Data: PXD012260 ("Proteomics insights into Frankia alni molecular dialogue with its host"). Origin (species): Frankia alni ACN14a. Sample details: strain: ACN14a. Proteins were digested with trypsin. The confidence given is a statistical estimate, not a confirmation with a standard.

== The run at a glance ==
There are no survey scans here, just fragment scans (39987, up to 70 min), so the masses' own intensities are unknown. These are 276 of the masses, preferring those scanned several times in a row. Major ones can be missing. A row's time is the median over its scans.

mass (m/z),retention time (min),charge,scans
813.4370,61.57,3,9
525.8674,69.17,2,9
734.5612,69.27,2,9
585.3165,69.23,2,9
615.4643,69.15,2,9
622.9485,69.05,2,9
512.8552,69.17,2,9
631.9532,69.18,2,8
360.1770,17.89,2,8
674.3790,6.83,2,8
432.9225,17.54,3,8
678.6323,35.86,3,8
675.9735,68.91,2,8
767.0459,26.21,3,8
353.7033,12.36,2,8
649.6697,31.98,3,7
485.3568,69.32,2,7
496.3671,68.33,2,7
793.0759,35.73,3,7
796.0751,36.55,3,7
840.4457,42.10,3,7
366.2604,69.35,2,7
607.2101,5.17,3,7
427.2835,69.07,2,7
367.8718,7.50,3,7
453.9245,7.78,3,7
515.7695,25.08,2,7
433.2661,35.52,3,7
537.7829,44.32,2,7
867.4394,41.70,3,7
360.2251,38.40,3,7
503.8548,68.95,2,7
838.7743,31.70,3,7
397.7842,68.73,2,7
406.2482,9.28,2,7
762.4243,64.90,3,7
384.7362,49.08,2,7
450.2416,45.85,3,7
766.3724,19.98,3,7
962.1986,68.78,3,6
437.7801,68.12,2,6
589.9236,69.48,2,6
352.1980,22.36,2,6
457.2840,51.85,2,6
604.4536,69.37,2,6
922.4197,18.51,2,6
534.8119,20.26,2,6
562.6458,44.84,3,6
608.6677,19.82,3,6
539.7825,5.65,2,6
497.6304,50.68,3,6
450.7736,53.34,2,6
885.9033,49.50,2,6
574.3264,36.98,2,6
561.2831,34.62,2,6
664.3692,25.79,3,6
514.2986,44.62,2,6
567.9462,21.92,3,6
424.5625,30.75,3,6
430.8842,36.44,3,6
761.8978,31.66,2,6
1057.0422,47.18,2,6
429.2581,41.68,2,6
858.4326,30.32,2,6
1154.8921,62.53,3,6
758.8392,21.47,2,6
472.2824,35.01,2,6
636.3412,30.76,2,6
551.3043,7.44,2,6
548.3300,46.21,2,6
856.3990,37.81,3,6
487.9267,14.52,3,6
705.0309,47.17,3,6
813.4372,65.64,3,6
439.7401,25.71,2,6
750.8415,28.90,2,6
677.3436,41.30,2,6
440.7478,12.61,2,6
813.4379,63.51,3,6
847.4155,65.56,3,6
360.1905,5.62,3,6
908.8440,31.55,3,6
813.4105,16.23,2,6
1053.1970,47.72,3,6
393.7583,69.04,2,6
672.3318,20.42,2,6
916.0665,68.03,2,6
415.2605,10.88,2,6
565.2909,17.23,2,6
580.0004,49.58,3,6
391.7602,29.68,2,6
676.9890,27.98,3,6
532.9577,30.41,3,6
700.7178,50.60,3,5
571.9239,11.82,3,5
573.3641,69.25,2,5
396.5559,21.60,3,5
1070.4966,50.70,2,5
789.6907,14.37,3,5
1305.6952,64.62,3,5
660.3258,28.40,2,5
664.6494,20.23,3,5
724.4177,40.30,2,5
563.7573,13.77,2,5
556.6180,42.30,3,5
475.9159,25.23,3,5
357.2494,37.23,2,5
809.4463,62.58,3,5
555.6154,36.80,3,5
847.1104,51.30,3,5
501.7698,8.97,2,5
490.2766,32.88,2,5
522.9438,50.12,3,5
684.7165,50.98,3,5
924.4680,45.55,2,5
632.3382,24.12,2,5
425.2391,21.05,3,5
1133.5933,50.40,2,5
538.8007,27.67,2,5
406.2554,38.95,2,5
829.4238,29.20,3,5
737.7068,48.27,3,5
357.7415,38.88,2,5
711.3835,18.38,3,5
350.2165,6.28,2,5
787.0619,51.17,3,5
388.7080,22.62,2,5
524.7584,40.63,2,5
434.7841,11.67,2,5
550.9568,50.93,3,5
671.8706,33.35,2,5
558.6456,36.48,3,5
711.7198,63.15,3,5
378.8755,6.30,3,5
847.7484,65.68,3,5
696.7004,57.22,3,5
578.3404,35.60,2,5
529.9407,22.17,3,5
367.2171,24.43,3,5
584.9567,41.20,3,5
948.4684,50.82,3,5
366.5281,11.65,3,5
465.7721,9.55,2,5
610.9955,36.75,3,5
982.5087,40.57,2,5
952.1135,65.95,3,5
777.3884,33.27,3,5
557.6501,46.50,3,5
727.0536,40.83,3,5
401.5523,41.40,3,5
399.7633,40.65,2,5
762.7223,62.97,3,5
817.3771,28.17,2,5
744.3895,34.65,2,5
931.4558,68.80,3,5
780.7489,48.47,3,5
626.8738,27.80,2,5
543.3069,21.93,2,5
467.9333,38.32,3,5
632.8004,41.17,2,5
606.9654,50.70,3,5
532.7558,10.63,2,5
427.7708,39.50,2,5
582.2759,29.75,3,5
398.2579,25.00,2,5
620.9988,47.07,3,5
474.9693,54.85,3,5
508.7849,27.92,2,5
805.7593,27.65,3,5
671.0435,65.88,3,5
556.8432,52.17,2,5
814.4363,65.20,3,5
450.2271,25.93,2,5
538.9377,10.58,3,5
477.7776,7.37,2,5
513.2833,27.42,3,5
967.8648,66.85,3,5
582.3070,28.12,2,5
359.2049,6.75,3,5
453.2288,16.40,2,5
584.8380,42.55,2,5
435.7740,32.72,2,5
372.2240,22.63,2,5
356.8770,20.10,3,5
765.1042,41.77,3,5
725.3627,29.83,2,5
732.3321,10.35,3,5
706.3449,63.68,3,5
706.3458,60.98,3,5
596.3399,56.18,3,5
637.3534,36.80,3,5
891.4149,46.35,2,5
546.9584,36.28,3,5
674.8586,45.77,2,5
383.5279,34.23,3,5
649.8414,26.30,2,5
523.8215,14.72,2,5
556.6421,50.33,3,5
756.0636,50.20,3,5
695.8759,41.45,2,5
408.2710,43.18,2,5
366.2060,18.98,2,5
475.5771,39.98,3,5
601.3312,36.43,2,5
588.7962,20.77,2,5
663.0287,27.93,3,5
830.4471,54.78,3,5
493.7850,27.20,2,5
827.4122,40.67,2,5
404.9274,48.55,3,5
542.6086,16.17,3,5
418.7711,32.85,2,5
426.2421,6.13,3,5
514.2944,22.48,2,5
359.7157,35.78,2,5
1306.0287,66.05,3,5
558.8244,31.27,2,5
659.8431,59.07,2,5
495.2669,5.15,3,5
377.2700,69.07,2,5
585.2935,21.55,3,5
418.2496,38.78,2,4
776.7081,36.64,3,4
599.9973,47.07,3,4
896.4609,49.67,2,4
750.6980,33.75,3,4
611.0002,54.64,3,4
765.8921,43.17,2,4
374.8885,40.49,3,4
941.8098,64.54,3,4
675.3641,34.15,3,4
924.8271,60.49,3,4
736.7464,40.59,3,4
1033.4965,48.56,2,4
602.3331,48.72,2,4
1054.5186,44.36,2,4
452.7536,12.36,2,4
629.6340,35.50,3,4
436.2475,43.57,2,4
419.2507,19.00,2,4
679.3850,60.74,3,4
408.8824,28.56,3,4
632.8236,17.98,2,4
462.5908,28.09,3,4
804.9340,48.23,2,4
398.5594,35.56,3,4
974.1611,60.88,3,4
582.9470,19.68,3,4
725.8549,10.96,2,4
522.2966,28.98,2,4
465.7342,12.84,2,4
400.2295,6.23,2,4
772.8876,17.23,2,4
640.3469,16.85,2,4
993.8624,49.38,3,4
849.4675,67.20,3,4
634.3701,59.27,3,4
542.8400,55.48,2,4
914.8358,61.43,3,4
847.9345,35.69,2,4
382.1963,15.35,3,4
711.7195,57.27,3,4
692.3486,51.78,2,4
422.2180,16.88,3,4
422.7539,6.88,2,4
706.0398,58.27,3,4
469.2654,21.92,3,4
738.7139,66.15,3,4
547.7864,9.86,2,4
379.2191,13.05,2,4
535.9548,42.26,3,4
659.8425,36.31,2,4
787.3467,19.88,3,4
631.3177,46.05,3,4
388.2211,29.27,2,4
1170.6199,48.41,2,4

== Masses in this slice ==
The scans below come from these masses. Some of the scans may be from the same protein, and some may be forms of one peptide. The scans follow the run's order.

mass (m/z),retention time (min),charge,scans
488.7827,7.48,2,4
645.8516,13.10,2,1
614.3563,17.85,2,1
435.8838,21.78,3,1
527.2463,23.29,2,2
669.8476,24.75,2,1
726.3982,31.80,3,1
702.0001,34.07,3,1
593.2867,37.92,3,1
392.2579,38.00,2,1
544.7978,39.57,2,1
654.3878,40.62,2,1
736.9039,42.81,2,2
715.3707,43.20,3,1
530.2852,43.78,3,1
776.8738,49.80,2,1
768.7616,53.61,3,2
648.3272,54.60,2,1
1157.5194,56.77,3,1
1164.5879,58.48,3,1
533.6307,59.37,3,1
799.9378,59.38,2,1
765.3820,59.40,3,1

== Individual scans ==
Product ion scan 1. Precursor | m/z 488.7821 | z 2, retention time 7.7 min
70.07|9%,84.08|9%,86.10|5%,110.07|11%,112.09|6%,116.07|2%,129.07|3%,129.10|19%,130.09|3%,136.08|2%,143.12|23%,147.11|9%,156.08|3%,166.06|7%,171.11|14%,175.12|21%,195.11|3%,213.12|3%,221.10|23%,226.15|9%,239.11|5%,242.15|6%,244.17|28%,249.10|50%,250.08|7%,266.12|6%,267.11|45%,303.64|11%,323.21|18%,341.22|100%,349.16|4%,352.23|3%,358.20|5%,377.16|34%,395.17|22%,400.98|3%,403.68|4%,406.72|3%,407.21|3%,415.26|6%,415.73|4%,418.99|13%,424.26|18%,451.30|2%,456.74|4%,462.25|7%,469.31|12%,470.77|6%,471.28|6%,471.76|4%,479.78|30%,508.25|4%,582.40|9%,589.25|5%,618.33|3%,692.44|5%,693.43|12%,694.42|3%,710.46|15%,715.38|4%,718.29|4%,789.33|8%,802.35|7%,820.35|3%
Candidate: EHQLKPPK (prob. 0.99)
Source protein: Proteasome-associated ATPase (arc, Q0RLU1)
Ions assigned:
70.07 imm P
84.08 imm K-NH3
86.10 imm L/I
110.07 imm H
129.10 y1-H2O
130.09 y1-NH3
147.11 y1
195.11 int(PP)
226.15 y2-H2O
239.11 a2
242.15 int(QL)
244.17 y2
249.10 b2-H2O
266.12 int(HQ)
267.11 b2
323.21 y3-H2O
341.22 y3
358.20 b6-H2O++
377.16 b3-H2O
395.17 b3
406.72 b7-H2O++
415.73 b7++
424.26 y7++
469.31 y4
479.78 prec-H2O++
508.25 b4
582.40 y5
693.43 y6-NH3
710.46 y6
715.38 b6-H2O

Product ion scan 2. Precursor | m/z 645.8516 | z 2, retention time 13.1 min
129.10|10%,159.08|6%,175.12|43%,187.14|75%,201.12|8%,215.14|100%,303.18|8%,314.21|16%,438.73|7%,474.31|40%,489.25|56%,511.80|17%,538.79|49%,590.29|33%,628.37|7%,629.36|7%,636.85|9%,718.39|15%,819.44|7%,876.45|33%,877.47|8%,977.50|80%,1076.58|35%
Candidate: TLVTGTKGTEAGR (prob. 0.99)
Source protein: Proteasome-associated ATPase (arc, Q0RLU1)
Ions assigned:
159.08 int(TG)
175.12 y1
187.14 a2
201.12 int(VT)
215.14 b2
303.18 y3
314.21 b3
438.73 y9++
489.25 y10++
538.79 y11++
590.29 y6
636.85 prec-H2O++
718.39 y7
819.44 y8
876.45 y9
977.50 y10
1076.58 y11

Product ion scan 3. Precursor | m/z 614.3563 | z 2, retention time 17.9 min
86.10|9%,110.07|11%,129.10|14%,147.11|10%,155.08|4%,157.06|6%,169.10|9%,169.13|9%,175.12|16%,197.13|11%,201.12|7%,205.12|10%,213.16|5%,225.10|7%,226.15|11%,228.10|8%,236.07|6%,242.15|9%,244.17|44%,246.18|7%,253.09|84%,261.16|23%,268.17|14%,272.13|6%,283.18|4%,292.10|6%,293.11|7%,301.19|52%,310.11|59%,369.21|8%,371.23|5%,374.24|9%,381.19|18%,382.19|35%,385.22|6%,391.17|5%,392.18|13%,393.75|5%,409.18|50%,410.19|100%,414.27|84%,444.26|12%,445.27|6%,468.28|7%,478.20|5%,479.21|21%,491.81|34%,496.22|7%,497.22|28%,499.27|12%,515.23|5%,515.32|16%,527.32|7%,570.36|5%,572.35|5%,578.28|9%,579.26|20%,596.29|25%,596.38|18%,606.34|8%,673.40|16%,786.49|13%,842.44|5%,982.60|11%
Candidate: SSAPVLTKPATR (prob. 0.90)
Source protein: AB hydrolase-1 domain-containing protein (FRAAL0482, Q0RTE4)
Ions assigned:
86.10 imm L/I
157.06 b2-H2O
175.12 y1
228.10 b3-H2O
393.75 y7++
444.26 y4
491.81 y9++
527.32 y10++
572.35 y5
673.40 y6
786.49 y7
982.60 y9

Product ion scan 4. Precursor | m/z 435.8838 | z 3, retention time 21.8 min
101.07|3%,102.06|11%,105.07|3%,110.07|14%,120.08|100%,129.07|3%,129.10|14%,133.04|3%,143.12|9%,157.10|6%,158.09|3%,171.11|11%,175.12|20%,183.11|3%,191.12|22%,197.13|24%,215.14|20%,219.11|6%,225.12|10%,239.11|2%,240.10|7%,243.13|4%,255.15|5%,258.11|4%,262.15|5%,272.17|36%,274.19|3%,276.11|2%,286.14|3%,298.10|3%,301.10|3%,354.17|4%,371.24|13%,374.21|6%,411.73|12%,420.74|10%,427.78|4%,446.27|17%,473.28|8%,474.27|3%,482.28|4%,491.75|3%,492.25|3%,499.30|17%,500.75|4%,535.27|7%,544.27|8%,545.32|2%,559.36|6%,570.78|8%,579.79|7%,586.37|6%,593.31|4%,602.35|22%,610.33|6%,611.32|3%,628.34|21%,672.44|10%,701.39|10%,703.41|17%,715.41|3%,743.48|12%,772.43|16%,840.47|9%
Candidate: FASC[Carbamidomethyl]HTGVGLTR (prob. 0.99)
Source protein: HD domain-containing protein (FRAAL3713, Q0RJF6)
Ions assigned:
110.07 imm H
120.08 imm F
133.04 imm C(cam)
143.12 int(GL-CO)
158.09 y1-NH3
171.11 int(GL)
175.12 y1
191.12 a2
197.13 int(LT-H2O)
215.14 int(LT)
219.11 b2
239.11 int(HT)
298.10 int(C[Carbamidomethyl]H)
371.24 y3-H2O
411.73 y8-H2O++
420.74 y8++
446.27 y4
491.75 y9-H2O++
492.25 y9-H2O++ isotope
500.75 y9++
535.27 y10-H2O++
544.27 y10++
570.78 y11-H2O++
579.79 y11++
703.41 y7
840.47 y8
Probable co-eluting peptide: VGELVAQR, charge 2, m/z 436.25; its peaks: b2 157.10, b3 286.14, y3 374.21, y4 473.28, y5 586.37, y6 715.41, y7 772.43

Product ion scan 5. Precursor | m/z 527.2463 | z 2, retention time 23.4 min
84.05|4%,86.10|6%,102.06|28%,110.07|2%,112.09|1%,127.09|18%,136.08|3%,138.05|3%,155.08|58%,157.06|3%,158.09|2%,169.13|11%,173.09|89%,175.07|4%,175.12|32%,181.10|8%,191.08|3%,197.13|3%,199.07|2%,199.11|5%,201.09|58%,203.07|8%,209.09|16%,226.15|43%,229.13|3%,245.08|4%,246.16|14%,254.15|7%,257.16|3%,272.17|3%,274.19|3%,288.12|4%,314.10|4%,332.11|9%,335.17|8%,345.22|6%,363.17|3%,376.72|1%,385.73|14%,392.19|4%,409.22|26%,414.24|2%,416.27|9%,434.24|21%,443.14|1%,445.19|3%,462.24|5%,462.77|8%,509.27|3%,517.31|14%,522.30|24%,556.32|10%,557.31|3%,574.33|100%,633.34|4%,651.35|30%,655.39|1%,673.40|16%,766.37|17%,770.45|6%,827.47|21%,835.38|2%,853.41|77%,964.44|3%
Candidate: AESDELYAR (prob. 0.99)
Source protein: AB hydrolase-1 domain-containing protein (FRAAL0482, Q0RTE4)
Ions assigned:
84.05 imm E-H2O
86.10 imm L/I
102.06 imm E
112.09 imm R-NH3
136.08 imm Y
158.09 y1-NH3
173.09 a2
175.07 int(SD-CO)
175.12 y1
201.09 b2
203.07 int(SD)
229.13 y2-NH3
245.08 int(DE)
246.16 y2
288.12 b3
314.10 int(ESD-H2O)
332.11 int(ESD)
392.19 y3-NH3
409.22 y3
445.19 int(SDEL)
522.30 y4
633.34 y5-H2O
651.35 y5
766.37 y6
853.41 y7
964.44 y8-H2O
Probable co-eluting peptide: EPGPVGTAAVR, charge 2, m/z 527.29; its peaks: y2 274.19, y3 345.22, y5 517.31, y6 574.33, y7 673.40, y8 770.45, y9 827.47

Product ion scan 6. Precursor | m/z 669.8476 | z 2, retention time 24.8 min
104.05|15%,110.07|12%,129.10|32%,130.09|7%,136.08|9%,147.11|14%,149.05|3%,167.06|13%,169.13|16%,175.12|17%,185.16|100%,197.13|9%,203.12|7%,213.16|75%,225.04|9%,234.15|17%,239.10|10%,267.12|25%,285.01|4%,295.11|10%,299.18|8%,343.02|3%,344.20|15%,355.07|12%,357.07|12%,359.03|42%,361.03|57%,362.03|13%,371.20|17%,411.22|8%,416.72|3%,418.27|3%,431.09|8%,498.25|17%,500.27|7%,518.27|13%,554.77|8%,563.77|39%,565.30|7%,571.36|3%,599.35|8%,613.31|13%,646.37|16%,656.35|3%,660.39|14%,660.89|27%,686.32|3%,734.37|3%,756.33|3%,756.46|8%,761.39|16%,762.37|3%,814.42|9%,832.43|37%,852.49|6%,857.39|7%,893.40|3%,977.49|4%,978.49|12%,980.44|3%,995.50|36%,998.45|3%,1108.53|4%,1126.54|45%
Candidate: LVMYADKFHSK (prob. 0.99)
Source protein: HD domain-containing protein (FRAAL3713, Q0RJF6)
Ions assigned:
104.05 imm M
110.07 imm H
129.10 y1-H2O
130.09 y1-NH3
136.08 imm Y
147.11 y1
185.16 a2
213.16 b2
234.15 y2
267.12 int(MY-CO)
295.11 int(MY)
344.20 b3
371.20 y3
416.72 y7++
498.25 y8++
518.27 y4
554.77 y9-H2O++
563.77 y9++
613.31 y10++
646.37 y5
761.39 y6
814.42 y7-H2O
832.43 y7
977.49 y8-H2O
995.50 y8
1108.53 y9-H2O
1126.54 y9

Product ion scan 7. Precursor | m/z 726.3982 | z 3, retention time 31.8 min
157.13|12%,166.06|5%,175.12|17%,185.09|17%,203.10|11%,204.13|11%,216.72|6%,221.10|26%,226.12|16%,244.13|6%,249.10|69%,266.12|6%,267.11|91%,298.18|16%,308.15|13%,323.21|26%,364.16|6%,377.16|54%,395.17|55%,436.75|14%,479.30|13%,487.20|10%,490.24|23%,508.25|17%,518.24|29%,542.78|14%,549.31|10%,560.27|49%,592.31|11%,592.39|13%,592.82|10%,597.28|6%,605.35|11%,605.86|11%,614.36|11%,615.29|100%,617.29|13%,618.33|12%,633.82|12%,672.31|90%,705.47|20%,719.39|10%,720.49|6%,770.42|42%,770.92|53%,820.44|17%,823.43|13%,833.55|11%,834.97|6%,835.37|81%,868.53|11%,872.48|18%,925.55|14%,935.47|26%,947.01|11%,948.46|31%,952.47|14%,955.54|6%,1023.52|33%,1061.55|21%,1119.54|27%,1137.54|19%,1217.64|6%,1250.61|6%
Candidate: EHQLKPPKGVLLYGPPGC[Carbamidomethyl]GK via the M+2 peak (prob. 0.99)
Source protein: Proteasome-associated ATPase (arc, Q0RLU1)
Ions assigned:
204.13 y2
249.10 b2-H2O
266.12 int(HQ)
267.11 b2
308.15 y6++
323.21 int(KPP)
364.16 y3
377.16 b3-H2O
395.17 b3
479.30 int(PPKGV)
490.24 b4-H2O
508.25 b4
518.24 y5
549.31 b10-NH3++
605.86 b11-NH3++
614.36 b11++
615.29 y6
618.33 b5-H2O
672.31 y7
770.42 y15++
770.92 y15++ isotope
835.37 y8
948.46 y9
1061.55 y10
1217.64 y12

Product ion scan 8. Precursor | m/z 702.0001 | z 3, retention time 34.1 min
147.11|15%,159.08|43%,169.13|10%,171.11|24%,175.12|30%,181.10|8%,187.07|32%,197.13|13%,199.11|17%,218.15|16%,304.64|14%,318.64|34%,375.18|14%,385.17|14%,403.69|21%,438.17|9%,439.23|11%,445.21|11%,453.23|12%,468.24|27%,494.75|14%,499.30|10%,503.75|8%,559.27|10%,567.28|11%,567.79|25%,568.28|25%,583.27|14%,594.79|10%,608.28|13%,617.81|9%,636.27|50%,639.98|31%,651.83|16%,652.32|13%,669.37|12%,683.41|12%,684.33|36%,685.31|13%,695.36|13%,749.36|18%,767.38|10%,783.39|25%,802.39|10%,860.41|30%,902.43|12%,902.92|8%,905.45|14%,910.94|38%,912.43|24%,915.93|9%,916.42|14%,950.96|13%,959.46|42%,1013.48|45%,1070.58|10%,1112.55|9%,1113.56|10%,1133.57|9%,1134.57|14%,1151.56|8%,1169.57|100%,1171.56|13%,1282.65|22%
Candidate: GEPTADNHIGVTEVTDSYAK (prob. 0.99)
Source protein: AB hydrolase-1 domain-containing protein (FRAAL0482, Q0RTE4)
Ions assigned:
147.11 y1
159.08 a2
171.11 int(IG)
181.10 int(PT-H2O)
187.07 b2
199.11 int(PT)
218.15 y2
385.17 b4
438.17 int(ADNH)
468.24 y4
583.27 y5
636.27 int(PTADNH)
639.98 y18+++
684.33 y6
767.38 y14++
783.39 y7
860.41 y16++
910.94 y17++
912.43 y8
950.96 y18-NH3++
959.46 y18++
1013.48 y9
1112.55 y10
1151.56 y11-H2O
1169.57 y11
1282.65 y12

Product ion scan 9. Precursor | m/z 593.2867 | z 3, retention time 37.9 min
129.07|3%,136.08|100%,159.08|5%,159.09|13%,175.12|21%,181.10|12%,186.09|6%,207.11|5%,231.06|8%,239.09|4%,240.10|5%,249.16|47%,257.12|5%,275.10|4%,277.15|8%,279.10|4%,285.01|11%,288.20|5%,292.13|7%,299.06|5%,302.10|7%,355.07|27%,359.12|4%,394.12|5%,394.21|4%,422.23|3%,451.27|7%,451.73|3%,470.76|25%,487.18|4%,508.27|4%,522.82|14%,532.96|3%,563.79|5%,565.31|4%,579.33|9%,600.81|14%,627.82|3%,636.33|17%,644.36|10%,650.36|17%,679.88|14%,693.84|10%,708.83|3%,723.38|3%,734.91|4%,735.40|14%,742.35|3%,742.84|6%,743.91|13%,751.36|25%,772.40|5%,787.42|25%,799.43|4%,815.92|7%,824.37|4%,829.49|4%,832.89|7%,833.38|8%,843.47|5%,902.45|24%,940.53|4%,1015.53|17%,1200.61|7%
Candidate: LYDDAGQLDHAQYLR (prob. 0.99)
Source protein: HD domain-containing protein (FRAAL3713, Q0RJF6)
Ions assigned:
129.07 int(AG)
136.08 imm Y
175.12 y1
186.09 int(GQ)
231.06 int(DD)
249.16 a2
257.12 int(AGQ)
277.15 b2
279.10 int(YD)
288.20 y2
292.13 int(QY)
302.10 int(DDA)
359.12 int(DDAG)
394.12 int(YDD)
394.21 y6++
451.27 y3
451.73 y7++
508.27 y8++
563.79 y9-NH3++
579.33 y4
600.81 y10++
627.82 y11-NH3++
636.33 y11++
650.36 y5
693.84 y12++
742.35 y13-H2O++
742.84 y13-NH3++
751.36 y13++
787.42 y6
824.37 y14-NH3++
832.89 y14++
833.38 y14++ isotope
902.45 y7
1015.53 y8
1200.61 y10

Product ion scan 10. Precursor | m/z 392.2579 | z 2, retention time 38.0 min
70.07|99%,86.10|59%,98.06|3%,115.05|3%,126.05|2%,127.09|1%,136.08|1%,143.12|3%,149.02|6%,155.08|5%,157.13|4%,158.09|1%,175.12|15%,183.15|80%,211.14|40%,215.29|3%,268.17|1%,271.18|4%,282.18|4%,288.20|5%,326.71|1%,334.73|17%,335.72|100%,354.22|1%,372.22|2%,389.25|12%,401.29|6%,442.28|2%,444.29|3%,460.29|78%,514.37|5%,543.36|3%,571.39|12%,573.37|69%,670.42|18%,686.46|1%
Candidate: LPLATLR (prob. 0.99)
Source protein: AB hydrolase-1 domain-containing protein (FRAAL0482, Q0RTE4)
Ions assigned:
70.07 imm P
86.10 imm L/I
158.09 y1-NH3
175.12 y1
183.15 a2
211.14 b2
271.18 y2-NH3
282.18 int(PLA)
288.20 y2
326.71 y6-H2O++
335.72 y6++
372.22 y3-NH3
389.25 y3
442.28 y4-H2O
460.29 y4
573.37 y5
670.42 y6

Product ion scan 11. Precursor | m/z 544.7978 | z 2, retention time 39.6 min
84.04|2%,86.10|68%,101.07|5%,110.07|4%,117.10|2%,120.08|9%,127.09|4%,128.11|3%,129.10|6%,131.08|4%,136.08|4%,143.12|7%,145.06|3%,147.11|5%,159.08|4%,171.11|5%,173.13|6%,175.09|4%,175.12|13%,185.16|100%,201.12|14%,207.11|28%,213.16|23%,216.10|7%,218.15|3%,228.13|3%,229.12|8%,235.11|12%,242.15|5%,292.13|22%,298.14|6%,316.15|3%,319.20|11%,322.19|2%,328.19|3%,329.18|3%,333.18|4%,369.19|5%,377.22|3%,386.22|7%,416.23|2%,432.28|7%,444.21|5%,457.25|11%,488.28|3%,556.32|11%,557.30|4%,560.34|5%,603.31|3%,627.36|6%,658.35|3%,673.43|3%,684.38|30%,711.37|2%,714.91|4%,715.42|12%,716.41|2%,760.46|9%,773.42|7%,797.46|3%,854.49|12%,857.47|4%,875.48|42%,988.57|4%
Candidate: SFGLGAVAPNR (prob. 0.99)
Source protein: Small ribosomal subunit biogenesis GTPase RsgA (rsgA, Q0RD33)
Ions assigned:
86.10 imm L/I
120.08 imm F
175.12 y1
207.11 a2
228.13 int(GLG)
235.11 b2
242.15 int(LGA)
292.13 b3
369.19 y3-NH3
386.22 y3
457.25 y4
556.32 y5
627.36 y6
684.38 y7
797.46 y8
854.49 y9

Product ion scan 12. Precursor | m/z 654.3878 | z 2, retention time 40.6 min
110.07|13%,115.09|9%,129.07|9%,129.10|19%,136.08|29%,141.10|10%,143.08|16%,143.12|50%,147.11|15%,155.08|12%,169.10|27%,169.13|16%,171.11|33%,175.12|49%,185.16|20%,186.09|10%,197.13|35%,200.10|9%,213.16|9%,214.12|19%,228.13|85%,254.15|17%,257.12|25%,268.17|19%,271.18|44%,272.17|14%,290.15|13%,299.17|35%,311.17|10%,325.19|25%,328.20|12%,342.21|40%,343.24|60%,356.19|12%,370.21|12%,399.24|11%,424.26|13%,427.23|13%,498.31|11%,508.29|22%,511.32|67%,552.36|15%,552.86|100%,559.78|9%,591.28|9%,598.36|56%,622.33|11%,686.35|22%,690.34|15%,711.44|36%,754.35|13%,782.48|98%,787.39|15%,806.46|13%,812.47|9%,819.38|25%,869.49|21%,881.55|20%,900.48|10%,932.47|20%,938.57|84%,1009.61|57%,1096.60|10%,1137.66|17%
Candidate: GLGAAGVAISPAPVK (prob. 0.99)
Source protein: AB hydrolase-1 domain-containing protein (FRAAL0482, Q0RTE4)
Ions assigned:
115.09 int(AA-CO)
129.07 int(GA)
129.10 y1-H2O
141.10 int(PA-CO)
143.08 int(AA)
143.12 a2
147.11 y1
169.10 int(PA)
169.13 int(PV-CO)
171.11 b2
197.13 int(PV)
200.10 int(GAA)
228.13 b3
257.12 int(GAAG)
268.17 int(APV)
271.18 a4
299.17 b4
342.21 a5
343.24 y3
370.21 b5
399.24 a6
427.23 b6
508.29 b7-H2O
511.32 y5
598.36 y6
711.44 y7
782.48 y8
881.55 y9
938.57 y10
1009.61 y11
1137.66 y13

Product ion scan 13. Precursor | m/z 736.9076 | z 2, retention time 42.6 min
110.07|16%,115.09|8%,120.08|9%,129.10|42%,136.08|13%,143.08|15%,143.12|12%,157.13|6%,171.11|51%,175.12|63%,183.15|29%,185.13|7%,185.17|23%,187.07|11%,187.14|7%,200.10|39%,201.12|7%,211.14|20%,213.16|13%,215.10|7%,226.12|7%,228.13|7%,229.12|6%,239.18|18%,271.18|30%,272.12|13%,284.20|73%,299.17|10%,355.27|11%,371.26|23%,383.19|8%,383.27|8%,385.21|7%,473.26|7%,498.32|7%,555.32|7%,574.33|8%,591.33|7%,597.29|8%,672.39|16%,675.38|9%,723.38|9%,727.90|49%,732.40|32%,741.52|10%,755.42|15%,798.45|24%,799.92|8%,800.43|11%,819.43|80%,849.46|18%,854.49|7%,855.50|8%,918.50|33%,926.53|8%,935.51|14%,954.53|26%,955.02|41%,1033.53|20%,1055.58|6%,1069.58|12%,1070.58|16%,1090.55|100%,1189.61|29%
Candidate: VALVGDVSGTSGALAR (prob. 0.99)
Source protein: Small ribosomal subunit biogenesis GTPase RsgA (rsgA, Q0RD33)
Ions assigned:
143.12 a2
157.13 int(AL-CO)
171.11 b2
175.12 y1
185.13 int(AL)
185.17 int(LV-CO)
213.16 int(LV)
215.10 int(DV)
272.12 int(VGD)
284.20 b3
355.27 a4
383.27 b4
385.21 int(LVGD)
555.32 b6
574.33 y6
675.38 y7
727.90 prec-H2O++
732.40 y8
819.43 y9
918.50 y10
1033.53 y11
1090.55 y12
1189.61 y13

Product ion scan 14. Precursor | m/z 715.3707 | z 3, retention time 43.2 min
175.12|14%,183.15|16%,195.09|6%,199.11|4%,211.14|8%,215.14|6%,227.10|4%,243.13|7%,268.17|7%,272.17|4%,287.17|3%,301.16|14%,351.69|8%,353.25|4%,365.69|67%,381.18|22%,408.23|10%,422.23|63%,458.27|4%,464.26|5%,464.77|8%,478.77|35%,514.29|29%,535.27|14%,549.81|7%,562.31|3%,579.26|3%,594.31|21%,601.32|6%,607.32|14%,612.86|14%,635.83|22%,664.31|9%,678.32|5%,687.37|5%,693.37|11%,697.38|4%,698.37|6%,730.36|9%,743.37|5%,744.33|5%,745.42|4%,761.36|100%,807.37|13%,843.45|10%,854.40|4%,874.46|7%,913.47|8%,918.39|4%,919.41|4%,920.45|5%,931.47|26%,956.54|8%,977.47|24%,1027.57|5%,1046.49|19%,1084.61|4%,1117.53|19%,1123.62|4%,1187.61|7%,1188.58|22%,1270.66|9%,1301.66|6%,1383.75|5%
Candidate: HGVLGHELLAADGLPETVC[Carbamidomethyl]R (prob. 0.99)
Source protein: HD domain-containing protein (FRAAL3713, Q0RJF6)
Ions assigned:
175.12 y1
183.15 int(LP-CO)
195.09 b2
199.11 int(PE-CO)
211.14 int(LP)
215.14 int(EL-CO)
227.10 int(PE)
243.13 int(EL)
268.17 int(GLP)
301.16 b6++
365.69 b7++
381.18 y6++
422.23 b8++
464.26 b5
478.77 b9++
514.29 b10++
535.27 y4
549.81 b11++
601.32 b6
607.32 b12++
635.83 b13++
664.31 y5
730.36 b7
744.33 y6-NH3
761.36 y6
843.45 b8
931.47 y8
956.54 b9
1027.57 b10
1046.49 y9
1117.53 y10
1188.58 y11
1270.66 b13
1301.66 y12
1383.75 b14

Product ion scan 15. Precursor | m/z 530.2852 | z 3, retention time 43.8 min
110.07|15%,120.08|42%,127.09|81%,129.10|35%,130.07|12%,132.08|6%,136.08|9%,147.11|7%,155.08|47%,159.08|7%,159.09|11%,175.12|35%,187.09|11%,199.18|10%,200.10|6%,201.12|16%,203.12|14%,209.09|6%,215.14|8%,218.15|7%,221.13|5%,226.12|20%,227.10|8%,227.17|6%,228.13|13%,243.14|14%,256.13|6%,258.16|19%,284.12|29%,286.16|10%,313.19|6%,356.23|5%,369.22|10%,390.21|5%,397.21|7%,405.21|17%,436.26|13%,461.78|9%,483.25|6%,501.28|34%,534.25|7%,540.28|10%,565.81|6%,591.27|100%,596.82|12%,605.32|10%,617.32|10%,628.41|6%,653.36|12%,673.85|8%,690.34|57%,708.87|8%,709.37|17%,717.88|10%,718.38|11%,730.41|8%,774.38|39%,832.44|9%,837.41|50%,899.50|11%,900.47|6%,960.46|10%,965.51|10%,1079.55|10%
Candidate: GPELLNKFVGETER (prob. 0.99)
Source protein: Proteasome-associated ATPase (arc, Q0RLU1)
Ions assigned:
120.08 imm F
127.09 a2
155.08 b2
175.12 y1
199.18 int(LL-CO)
209.09 int(PE-H2O)
227.10 int(PE)
227.17 int(LL)
228.13 int(LN)
256.13 a3
284.12 b3
286.16 y2-H2O
356.23 int(LNK)
390.21 int(NKF)
397.21 b4
405.21 y3
483.25 y8++
534.25 y4
540.28 y9++
591.27 y5
596.82 y10++
653.36 y11++
690.34 y6
708.87 y12-H2O++
709.37 y12-NH3++
717.88 y12++
718.38 y12++ isotope
837.41 y7
899.50 b8
965.51 y8
1079.55 y9

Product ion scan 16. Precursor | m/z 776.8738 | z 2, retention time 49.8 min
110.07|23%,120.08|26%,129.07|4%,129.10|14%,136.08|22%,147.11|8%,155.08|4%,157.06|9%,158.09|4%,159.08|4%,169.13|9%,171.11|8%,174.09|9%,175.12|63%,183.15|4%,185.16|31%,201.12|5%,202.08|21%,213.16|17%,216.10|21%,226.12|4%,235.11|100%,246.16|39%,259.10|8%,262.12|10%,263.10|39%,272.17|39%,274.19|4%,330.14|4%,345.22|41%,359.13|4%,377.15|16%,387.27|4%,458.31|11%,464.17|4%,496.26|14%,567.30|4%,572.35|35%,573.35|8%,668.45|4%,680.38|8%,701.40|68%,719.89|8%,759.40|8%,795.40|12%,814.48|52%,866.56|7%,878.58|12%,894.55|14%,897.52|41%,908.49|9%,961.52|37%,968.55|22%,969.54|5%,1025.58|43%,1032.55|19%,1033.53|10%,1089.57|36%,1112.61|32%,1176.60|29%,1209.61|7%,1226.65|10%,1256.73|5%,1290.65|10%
Candidate: DFNSGAM[Oxidation]IENIVAR (prob. 0.99)
Source protein: Proteasome-associated ATPase (arc, Q0RLU1)
Ions assigned:
120.08 imm F
129.07 int(GA)
158.09 y1-NH3
171.11 int(VA)
174.09 int(NS-CO)
175.12 y1
185.16 int(IV-CO)
202.08 int(NS)
213.16 int(IV)
216.10 int(SGA)
235.11 a2
246.16 y2
259.10 int(NSG)
262.12 int(FN)
263.10 b2
330.14 int(NSGA)
345.22 y3
359.13 b3-H2O
377.15 b3
458.31 y4
464.17 b4
572.35 y5
701.40 y6
814.48 y7
897.52 y8-CH4SO
961.52 y8
968.55 y9-CH4SO
1025.58 y10-CH4SO
1032.55 y9
1089.57 y10
1112.61 y11-CH4SO
1176.60 y11
1226.65 y12-CH4SO
1290.65 y12

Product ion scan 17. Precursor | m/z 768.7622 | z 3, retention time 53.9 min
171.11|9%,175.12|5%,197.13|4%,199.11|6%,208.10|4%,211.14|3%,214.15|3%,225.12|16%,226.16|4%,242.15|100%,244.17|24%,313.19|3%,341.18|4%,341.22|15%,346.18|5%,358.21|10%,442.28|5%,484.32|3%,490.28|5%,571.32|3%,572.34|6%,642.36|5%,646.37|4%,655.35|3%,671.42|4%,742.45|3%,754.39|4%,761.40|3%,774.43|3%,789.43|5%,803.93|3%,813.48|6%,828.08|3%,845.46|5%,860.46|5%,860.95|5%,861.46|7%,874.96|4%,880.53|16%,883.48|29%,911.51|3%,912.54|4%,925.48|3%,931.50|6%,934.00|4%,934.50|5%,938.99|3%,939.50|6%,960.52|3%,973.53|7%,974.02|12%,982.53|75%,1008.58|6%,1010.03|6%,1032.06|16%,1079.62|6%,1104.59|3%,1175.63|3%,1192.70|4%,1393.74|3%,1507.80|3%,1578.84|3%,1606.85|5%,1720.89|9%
Candidate: LQVPTPGRPLWQAAFANVNPK (prob. 0.99)
Source protein: AB hydrolase-1 domain-containing protein (FRAAL0482, Q0RTE4)
Ions assigned:
171.11 int(PT-CO)
197.13 int(VP)
199.11 int(PT)
211.14 int(PL)
214.15 a2
225.12 b2-NH3
226.16 y2-H2O
242.15 b2
244.17 y2
341.18 y3-NH3
341.22 b3
358.21 y3
571.32 y5
642.36 y6
789.43 y7
860.46 y8
874.96 y16-NH3++
883.48 y16++
925.48 y17-NH3++
931.50 y9
934.00 y17++
934.50 y17++ isotope
973.53 y18-H2O++
974.02 y18-H2O++ isotope
982.53 y18++
1032.06 y19++
Probable co-eluting peptide: LAQTSTQIIDQC[Carbamidomethyl]VAQGVPFAR, charge 3, m/z 768.40; its peaks: y1 175.12, b3 313.19, y4 490.28, y6 646.37, y7 774.43, y8 845.46

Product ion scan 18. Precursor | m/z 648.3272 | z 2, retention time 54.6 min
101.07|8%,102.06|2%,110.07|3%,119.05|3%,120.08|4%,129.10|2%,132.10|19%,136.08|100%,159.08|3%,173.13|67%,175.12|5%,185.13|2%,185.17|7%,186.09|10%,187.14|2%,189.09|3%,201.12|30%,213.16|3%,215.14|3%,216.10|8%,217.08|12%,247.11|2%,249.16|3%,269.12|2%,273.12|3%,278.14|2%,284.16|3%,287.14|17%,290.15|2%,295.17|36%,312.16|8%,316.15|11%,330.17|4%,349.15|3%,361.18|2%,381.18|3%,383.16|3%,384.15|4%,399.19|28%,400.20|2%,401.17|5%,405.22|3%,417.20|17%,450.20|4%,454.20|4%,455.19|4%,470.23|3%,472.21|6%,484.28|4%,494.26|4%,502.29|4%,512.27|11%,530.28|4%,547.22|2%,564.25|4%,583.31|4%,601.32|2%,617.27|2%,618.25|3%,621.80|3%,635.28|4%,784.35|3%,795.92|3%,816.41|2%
Candidate: SIDTIANTGQYL (prob. 0.99)
Source protein: Proteasome-associated ATPase (arc, Q0RLU1)
Ions assigned:
101.07 imm Q
132.10 y1
136.08 imm Y
159.08 int(TG)
173.13 a2
185.13 int(IA)
186.09 int(AN)
187.14 int(TI-CO)
189.09 int(DT-CO)
201.12 b2
215.14 int(TI)
216.10 int(NT)
217.08 int(DT)
269.12 int(ANT-H2O)
273.12 int(NTG)
287.14 int(ANT)
295.17 y2
312.16 int(IDT-H2O)
316.15 b3
330.17 int(IDT)
349.15 int(GQY)
399.19 b4-H2O
417.20 b4
450.20 int(TGQY)
502.29 a5
512.27 b5-H2O
530.28 b5
583.31 b6-H2O
601.32 b6
816.41 b8

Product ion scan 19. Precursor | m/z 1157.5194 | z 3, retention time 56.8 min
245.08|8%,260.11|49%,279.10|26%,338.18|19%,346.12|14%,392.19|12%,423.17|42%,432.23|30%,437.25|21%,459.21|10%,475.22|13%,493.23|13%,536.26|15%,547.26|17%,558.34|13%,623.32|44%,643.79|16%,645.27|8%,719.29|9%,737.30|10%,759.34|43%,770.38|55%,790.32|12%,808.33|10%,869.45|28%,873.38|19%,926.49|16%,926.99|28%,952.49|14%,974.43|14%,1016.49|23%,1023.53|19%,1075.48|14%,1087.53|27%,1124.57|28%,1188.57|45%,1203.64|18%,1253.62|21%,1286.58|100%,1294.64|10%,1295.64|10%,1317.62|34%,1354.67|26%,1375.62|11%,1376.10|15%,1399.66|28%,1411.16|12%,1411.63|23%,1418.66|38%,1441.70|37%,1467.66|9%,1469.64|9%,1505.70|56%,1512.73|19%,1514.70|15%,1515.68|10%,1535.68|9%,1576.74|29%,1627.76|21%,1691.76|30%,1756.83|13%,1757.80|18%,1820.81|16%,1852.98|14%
Candidate: MQYLLAAC[Carbamidomethyl]LDEFKEN[Deamidated]EDLPNTTNPDDWAR (prob. 0.65); MQYLLAAC[Carbamidomethyl]LDEFKENEDLPNTTNPDDWAR via the M+1 peak (prob. 0.20)
Source protein: Proteasome-associated ATPase (arc, Q0RLU1)
Ions assigned (first sequence):
260.11 b2
423.17 b3
432.23 y3
536.26 b4
547.26 y4
643.79 y11++
759.34 y6
873.38 y7
974.43 y8
1075.48 y9
1286.58 y11
1376.10 y23++
1399.66 y12
1411.63 y24++
1515.68 y26-H2O++

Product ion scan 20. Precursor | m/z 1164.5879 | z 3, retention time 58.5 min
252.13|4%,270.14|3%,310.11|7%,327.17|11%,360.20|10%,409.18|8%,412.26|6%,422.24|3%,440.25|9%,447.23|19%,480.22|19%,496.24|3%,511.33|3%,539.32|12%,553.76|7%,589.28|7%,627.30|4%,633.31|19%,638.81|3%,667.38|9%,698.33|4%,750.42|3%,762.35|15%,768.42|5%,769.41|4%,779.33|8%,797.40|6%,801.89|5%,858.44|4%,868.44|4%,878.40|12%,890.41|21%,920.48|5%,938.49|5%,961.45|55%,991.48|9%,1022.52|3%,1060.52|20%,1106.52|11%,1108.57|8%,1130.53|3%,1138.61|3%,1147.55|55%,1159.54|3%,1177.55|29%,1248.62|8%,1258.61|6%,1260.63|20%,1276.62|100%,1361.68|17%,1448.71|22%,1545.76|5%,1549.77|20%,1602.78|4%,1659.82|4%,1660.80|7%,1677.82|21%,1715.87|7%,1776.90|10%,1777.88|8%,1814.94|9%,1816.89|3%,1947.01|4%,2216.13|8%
Candidate: DGHVAPSDVLDAVPTAGLVQTSTLSVAQEWSGQR (prob. 0.99)
Source protein: DUF3052 domain-containing protein (FRAAL5048, Q0RFQ3)
Ions assigned:
252.13 int(PTA-H2O)
270.14 int(PTA)
310.11 b3
327.17 int(PTAG)
360.20 y3
409.18 b4
440.25 int(PTAGL)
447.23 y4
480.22 b5
496.24 b10++
539.32 int(PTAGLV)
553.76 b11++
589.28 b12++
627.30 int(PSDVLD)
633.31 y5
638.81 b13++
762.35 y6
779.33 b8
801.89 b17++
858.44 b18++
878.40 b9
890.41 y7
961.45 y8
991.48 b10
1022.52 b21++
1060.52 y9
1106.52 b11
1108.57 y21++
1130.53 y10-NH3
1147.55 y10
1159.54 b12-H2O
1177.55 b12
1248.62 a13
1258.61 b13-H2O
1260.63 y11
1276.62 b13
1361.68 y12
1448.71 y13
1545.76 b16
1549.77 y14
1602.78 b17
1659.82 y15-H2O
1660.80 y15-NH3
1677.82 y15
1715.87 b18
1776.90 y16
1814.94 b19
2216.13 y21

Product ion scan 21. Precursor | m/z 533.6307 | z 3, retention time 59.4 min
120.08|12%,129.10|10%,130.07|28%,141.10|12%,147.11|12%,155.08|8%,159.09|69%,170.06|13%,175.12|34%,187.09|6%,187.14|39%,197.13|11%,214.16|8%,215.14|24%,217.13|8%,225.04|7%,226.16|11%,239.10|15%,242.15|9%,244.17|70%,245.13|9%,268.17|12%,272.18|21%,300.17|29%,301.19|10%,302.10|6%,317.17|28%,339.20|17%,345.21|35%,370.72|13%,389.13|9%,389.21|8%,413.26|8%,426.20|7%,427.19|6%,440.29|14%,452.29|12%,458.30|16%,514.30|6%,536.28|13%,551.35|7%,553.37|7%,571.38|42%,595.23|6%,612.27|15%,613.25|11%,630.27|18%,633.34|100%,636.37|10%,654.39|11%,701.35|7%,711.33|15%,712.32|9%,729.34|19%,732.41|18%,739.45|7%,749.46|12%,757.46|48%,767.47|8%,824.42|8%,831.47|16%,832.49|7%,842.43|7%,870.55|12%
Candidate: QLSDEGVIWLLTPK (prob. 0.99)
Source protein: DUF3052 domain-containing protein (FRAAL5048, Q0RFQ3)
Ions assigned:
129.10 y1-H2O
147.11 y1
159.09 imm W
214.16 a2
226.16 y2-H2O
242.15 b2
244.17 y2
272.18 int(IW-CO)
300.17 int(IW)
301.19 a3
302.10 int(DEG)
345.21 y3
370.72 y6-NH3++
389.13 int(SDEG)
413.26 int(IWL)
426.20 b4-H2O
427.19 b4-NH3
440.29 y4-H2O
458.30 y4
514.30 int(WLLT)
553.37 y5-H2O
571.38 y5
612.27 b6-H2O
613.25 b6-NH3
630.27 b6
701.35 a7
711.33 b7-H2O
729.34 b7
739.45 y6-H2O
757.46 y6
824.42 b8-H2O
842.43 b8
870.55 y7
Probable co-eluting peptide: TLTPGLAIVVPFVDR, charge 3, m/z 533.32; its peaks: y1 175.12, b2 215.14, y3 389.21, y5 633.34, b7 654.39, y6 732.41, b8 767.47, y7 831.47

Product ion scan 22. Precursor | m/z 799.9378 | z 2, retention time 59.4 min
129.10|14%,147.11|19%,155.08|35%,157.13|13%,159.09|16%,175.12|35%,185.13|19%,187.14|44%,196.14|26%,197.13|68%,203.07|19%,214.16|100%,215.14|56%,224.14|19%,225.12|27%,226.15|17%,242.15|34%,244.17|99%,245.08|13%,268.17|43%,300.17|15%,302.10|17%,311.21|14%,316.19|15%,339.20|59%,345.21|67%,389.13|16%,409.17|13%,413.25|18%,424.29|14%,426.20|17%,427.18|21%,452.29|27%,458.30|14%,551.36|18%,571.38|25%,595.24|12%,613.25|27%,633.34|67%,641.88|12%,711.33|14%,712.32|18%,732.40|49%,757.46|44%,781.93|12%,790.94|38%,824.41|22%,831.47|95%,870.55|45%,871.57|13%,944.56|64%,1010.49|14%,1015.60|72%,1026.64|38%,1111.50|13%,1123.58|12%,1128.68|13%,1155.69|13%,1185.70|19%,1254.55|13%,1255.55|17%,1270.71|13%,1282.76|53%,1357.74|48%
The same neutral mass as scan 21, at another charge and at about the same time. Shared peaks include scan 21's b2, y1, y2, y3, y4, y5, y6 and y7.
Candidate: QLSDEGVIWLLTPK (prob. 0.90)
Source protein: DUF3052 domain-containing protein (FRAAL5048, Q0RFQ3)
Ions assigned:
129.10 y1-H2O
147.11 y1
159.09 imm W
187.14 int(LT-CO)
197.13 int(LT-H2O)
203.07 int(SD)
214.16 a2
215.14 int(LT)
224.14 b2-H2O
225.12 b2-NH3
226.15 y2-H2O
242.15 b2
244.17 y2
245.08 int(DE)
300.17 int(IW)
302.10 int(DEG)
345.21 y3
389.13 int(SDEG)
413.25 int(IWL)
426.20 b4-H2O
427.18 b4-NH3
458.30 y4
571.38 y5
613.25 b6-NH3
711.33 b7-H2O
712.32 b7-NH3
757.46 y6
790.94 prec-H2O++
824.41 b8-H2O
870.55 y7
1010.49 b9-H2O
1026.64 y9
1123.58 b10-H2O
1155.69 y10
1270.71 y11
1357.74 y12

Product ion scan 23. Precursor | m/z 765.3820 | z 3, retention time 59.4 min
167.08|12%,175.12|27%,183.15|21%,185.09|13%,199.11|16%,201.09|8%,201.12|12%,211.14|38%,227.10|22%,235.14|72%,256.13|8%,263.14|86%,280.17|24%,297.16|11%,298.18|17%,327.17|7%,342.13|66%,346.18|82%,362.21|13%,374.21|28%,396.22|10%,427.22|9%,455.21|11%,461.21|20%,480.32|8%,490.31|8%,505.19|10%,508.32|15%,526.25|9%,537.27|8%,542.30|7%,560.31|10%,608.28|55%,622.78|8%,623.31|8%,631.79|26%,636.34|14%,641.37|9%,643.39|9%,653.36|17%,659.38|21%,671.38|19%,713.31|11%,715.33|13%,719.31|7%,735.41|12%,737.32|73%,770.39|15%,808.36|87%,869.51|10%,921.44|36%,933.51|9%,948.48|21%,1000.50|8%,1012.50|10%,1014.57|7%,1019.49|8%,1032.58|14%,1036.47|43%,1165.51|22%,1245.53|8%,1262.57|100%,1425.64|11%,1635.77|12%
Candidate: YVVPSLPLYPEDLAEFDGNR (prob. 0.99)
Source protein: Proteasome-associated ATPase (arc, Q0RLU1)
Ions assigned:
167.08 int(PS-H2O)
175.12 y1
183.15 int(LP-CO)
185.09 int(PS)
199.11 int(PE-CO)
201.09 int(AE)
201.12 int(SL)
211.14 int(LP)
227.10 int(PE)
235.14 a2
263.14 b2
280.17 int(PSL-H2O)
298.18 int(PSL)
342.13 int(PED)
346.18 y3
362.21 b3
374.21 int(PLY)
455.21 int(PEDL)
461.21 y4
505.19 int(YPED)
508.32 int(PSLPL)
526.25 int(PEDLA)
608.28 y5
622.78 y11-H2O++
631.79 y11++
641.37 b6-H2O
659.38 b6
671.38 int(PSLPLY)
713.31 y12++
715.33 int(PLYPED)
719.31 y6-H2O
737.32 y6
808.36 y7
869.51 b8
921.44 y8
1014.57 b9-H2O
1032.58 b9
1036.47 y9
1165.51 y10
1245.53 y11-NH3
1262.57 y11
1425.64 y12
1635.77 y14

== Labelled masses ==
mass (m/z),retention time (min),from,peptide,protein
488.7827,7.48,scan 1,EHQLKPPK,arc
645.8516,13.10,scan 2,TLVTGTKGTEAGR,arc
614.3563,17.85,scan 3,SSAPVLTKPATR,AB hydrolase-1 domain-containing protein (Q0RTE4)
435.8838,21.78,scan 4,FASC[Carbamidomethyl]HTGVGLTR,HD domain-containing protein (Q0RJF6)
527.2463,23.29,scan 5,AESDELYAR,AB hydrolase-1 domain-containing protein (Q0RTE4)
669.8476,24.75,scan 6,LVMYADKFHSK,HD domain-containing protein (Q0RJF6)
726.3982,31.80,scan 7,EHQLKPPKGVLLYGPPGC[Carbamidomethyl]GK via the M+2 peak,arc
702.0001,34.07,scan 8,GEPTADNHIGVTEVTDSYAK,AB hydrolase-1 domain-containing protein (Q0RTE4)
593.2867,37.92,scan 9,LYDDAGQLDHAQYLR,HD domain-containing protein (Q0RJF6)
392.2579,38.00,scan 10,LPLATLR,AB hydrolase-1 domain-containing protein (Q0RTE4)
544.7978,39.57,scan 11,SFGLGAVAPNR,rsgA
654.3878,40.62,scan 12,GLGAAGVAISPAPVK,AB hydrolase-1 domain-containing protein (Q0RTE4)
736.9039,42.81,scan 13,VALVGDVSGTSGALAR,rsgA
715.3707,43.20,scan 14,HGVLGHELLAADGLPETVC[Carbamidomethyl]R,HD domain-containing protein (Q0RJF6)
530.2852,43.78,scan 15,GPELLNKFVGETER,arc
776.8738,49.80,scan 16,DFNSGAM[Oxidation]IENIVAR,arc
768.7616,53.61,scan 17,LQVPTPGRPLWQAAFANVNPK,AB hydrolase-1 domain-containing protein (Q0RTE4)
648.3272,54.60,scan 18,SIDTIANTGQYL,arc
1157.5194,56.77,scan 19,MQYLLAAC[Carbamidomethyl]LDEFKEN[Deamidated]EDLPNTTNPDDWAR (uncertain),arc
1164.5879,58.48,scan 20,DGHVAPSDVLDAVPTAGLVQTSTLSVAQEWSGQR,DUF3052 domain-containing protein (Q0RFQ3)
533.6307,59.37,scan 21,QLSDEGVIWLLTPK,DUF3052 domain-containing protein (Q0RFQ3)
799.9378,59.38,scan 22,QLSDEGVIWLLTPK,DUF3052 domain-containing protein (Q0RFQ3)
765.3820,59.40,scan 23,YVVPSLPLYPEDLAEFDGNR,arc

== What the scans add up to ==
- Scans 1, 2, 7, 15, 16, 18, 19 and 23: 8 peptides of Proteasome-associated ATPase (arc, Q0RLU1). These scans cover residues 273-292, 325-338, 443-462, 503-516, 535-563 and 577-601 of its 601 residues.
- Scans 3, 5, 8, 10, 12 and 17: 6 peptides of AB hydrolase-1 domain-containing protein (FRAAL0482, Q0RTE4). These scans cover residues 65-84, 112-126, 131-149 and 171-200 of its 282 residues.
- Scans 4, 6, 9 and 14: 4 peptides of HD domain-containing protein (FRAAL3713, Q0RJF6). These scans cover residues 74-120 and 144-154 of its 207 residues.
- Scans 11 and 13: 2 peptides of Small ribosomal subunit biogenesis GTPase RsgA (rsgA, Q0RD33). These scans cover residues 41-56 and 226-236 of its 294 residues.
- Scans 20, 21 and 22: 2 peptides of DUF3052 domain-containing protein (FRAAL5048, Q0RFQ3). These scans cover residues 83-96 and 100-133 of its 145 residues.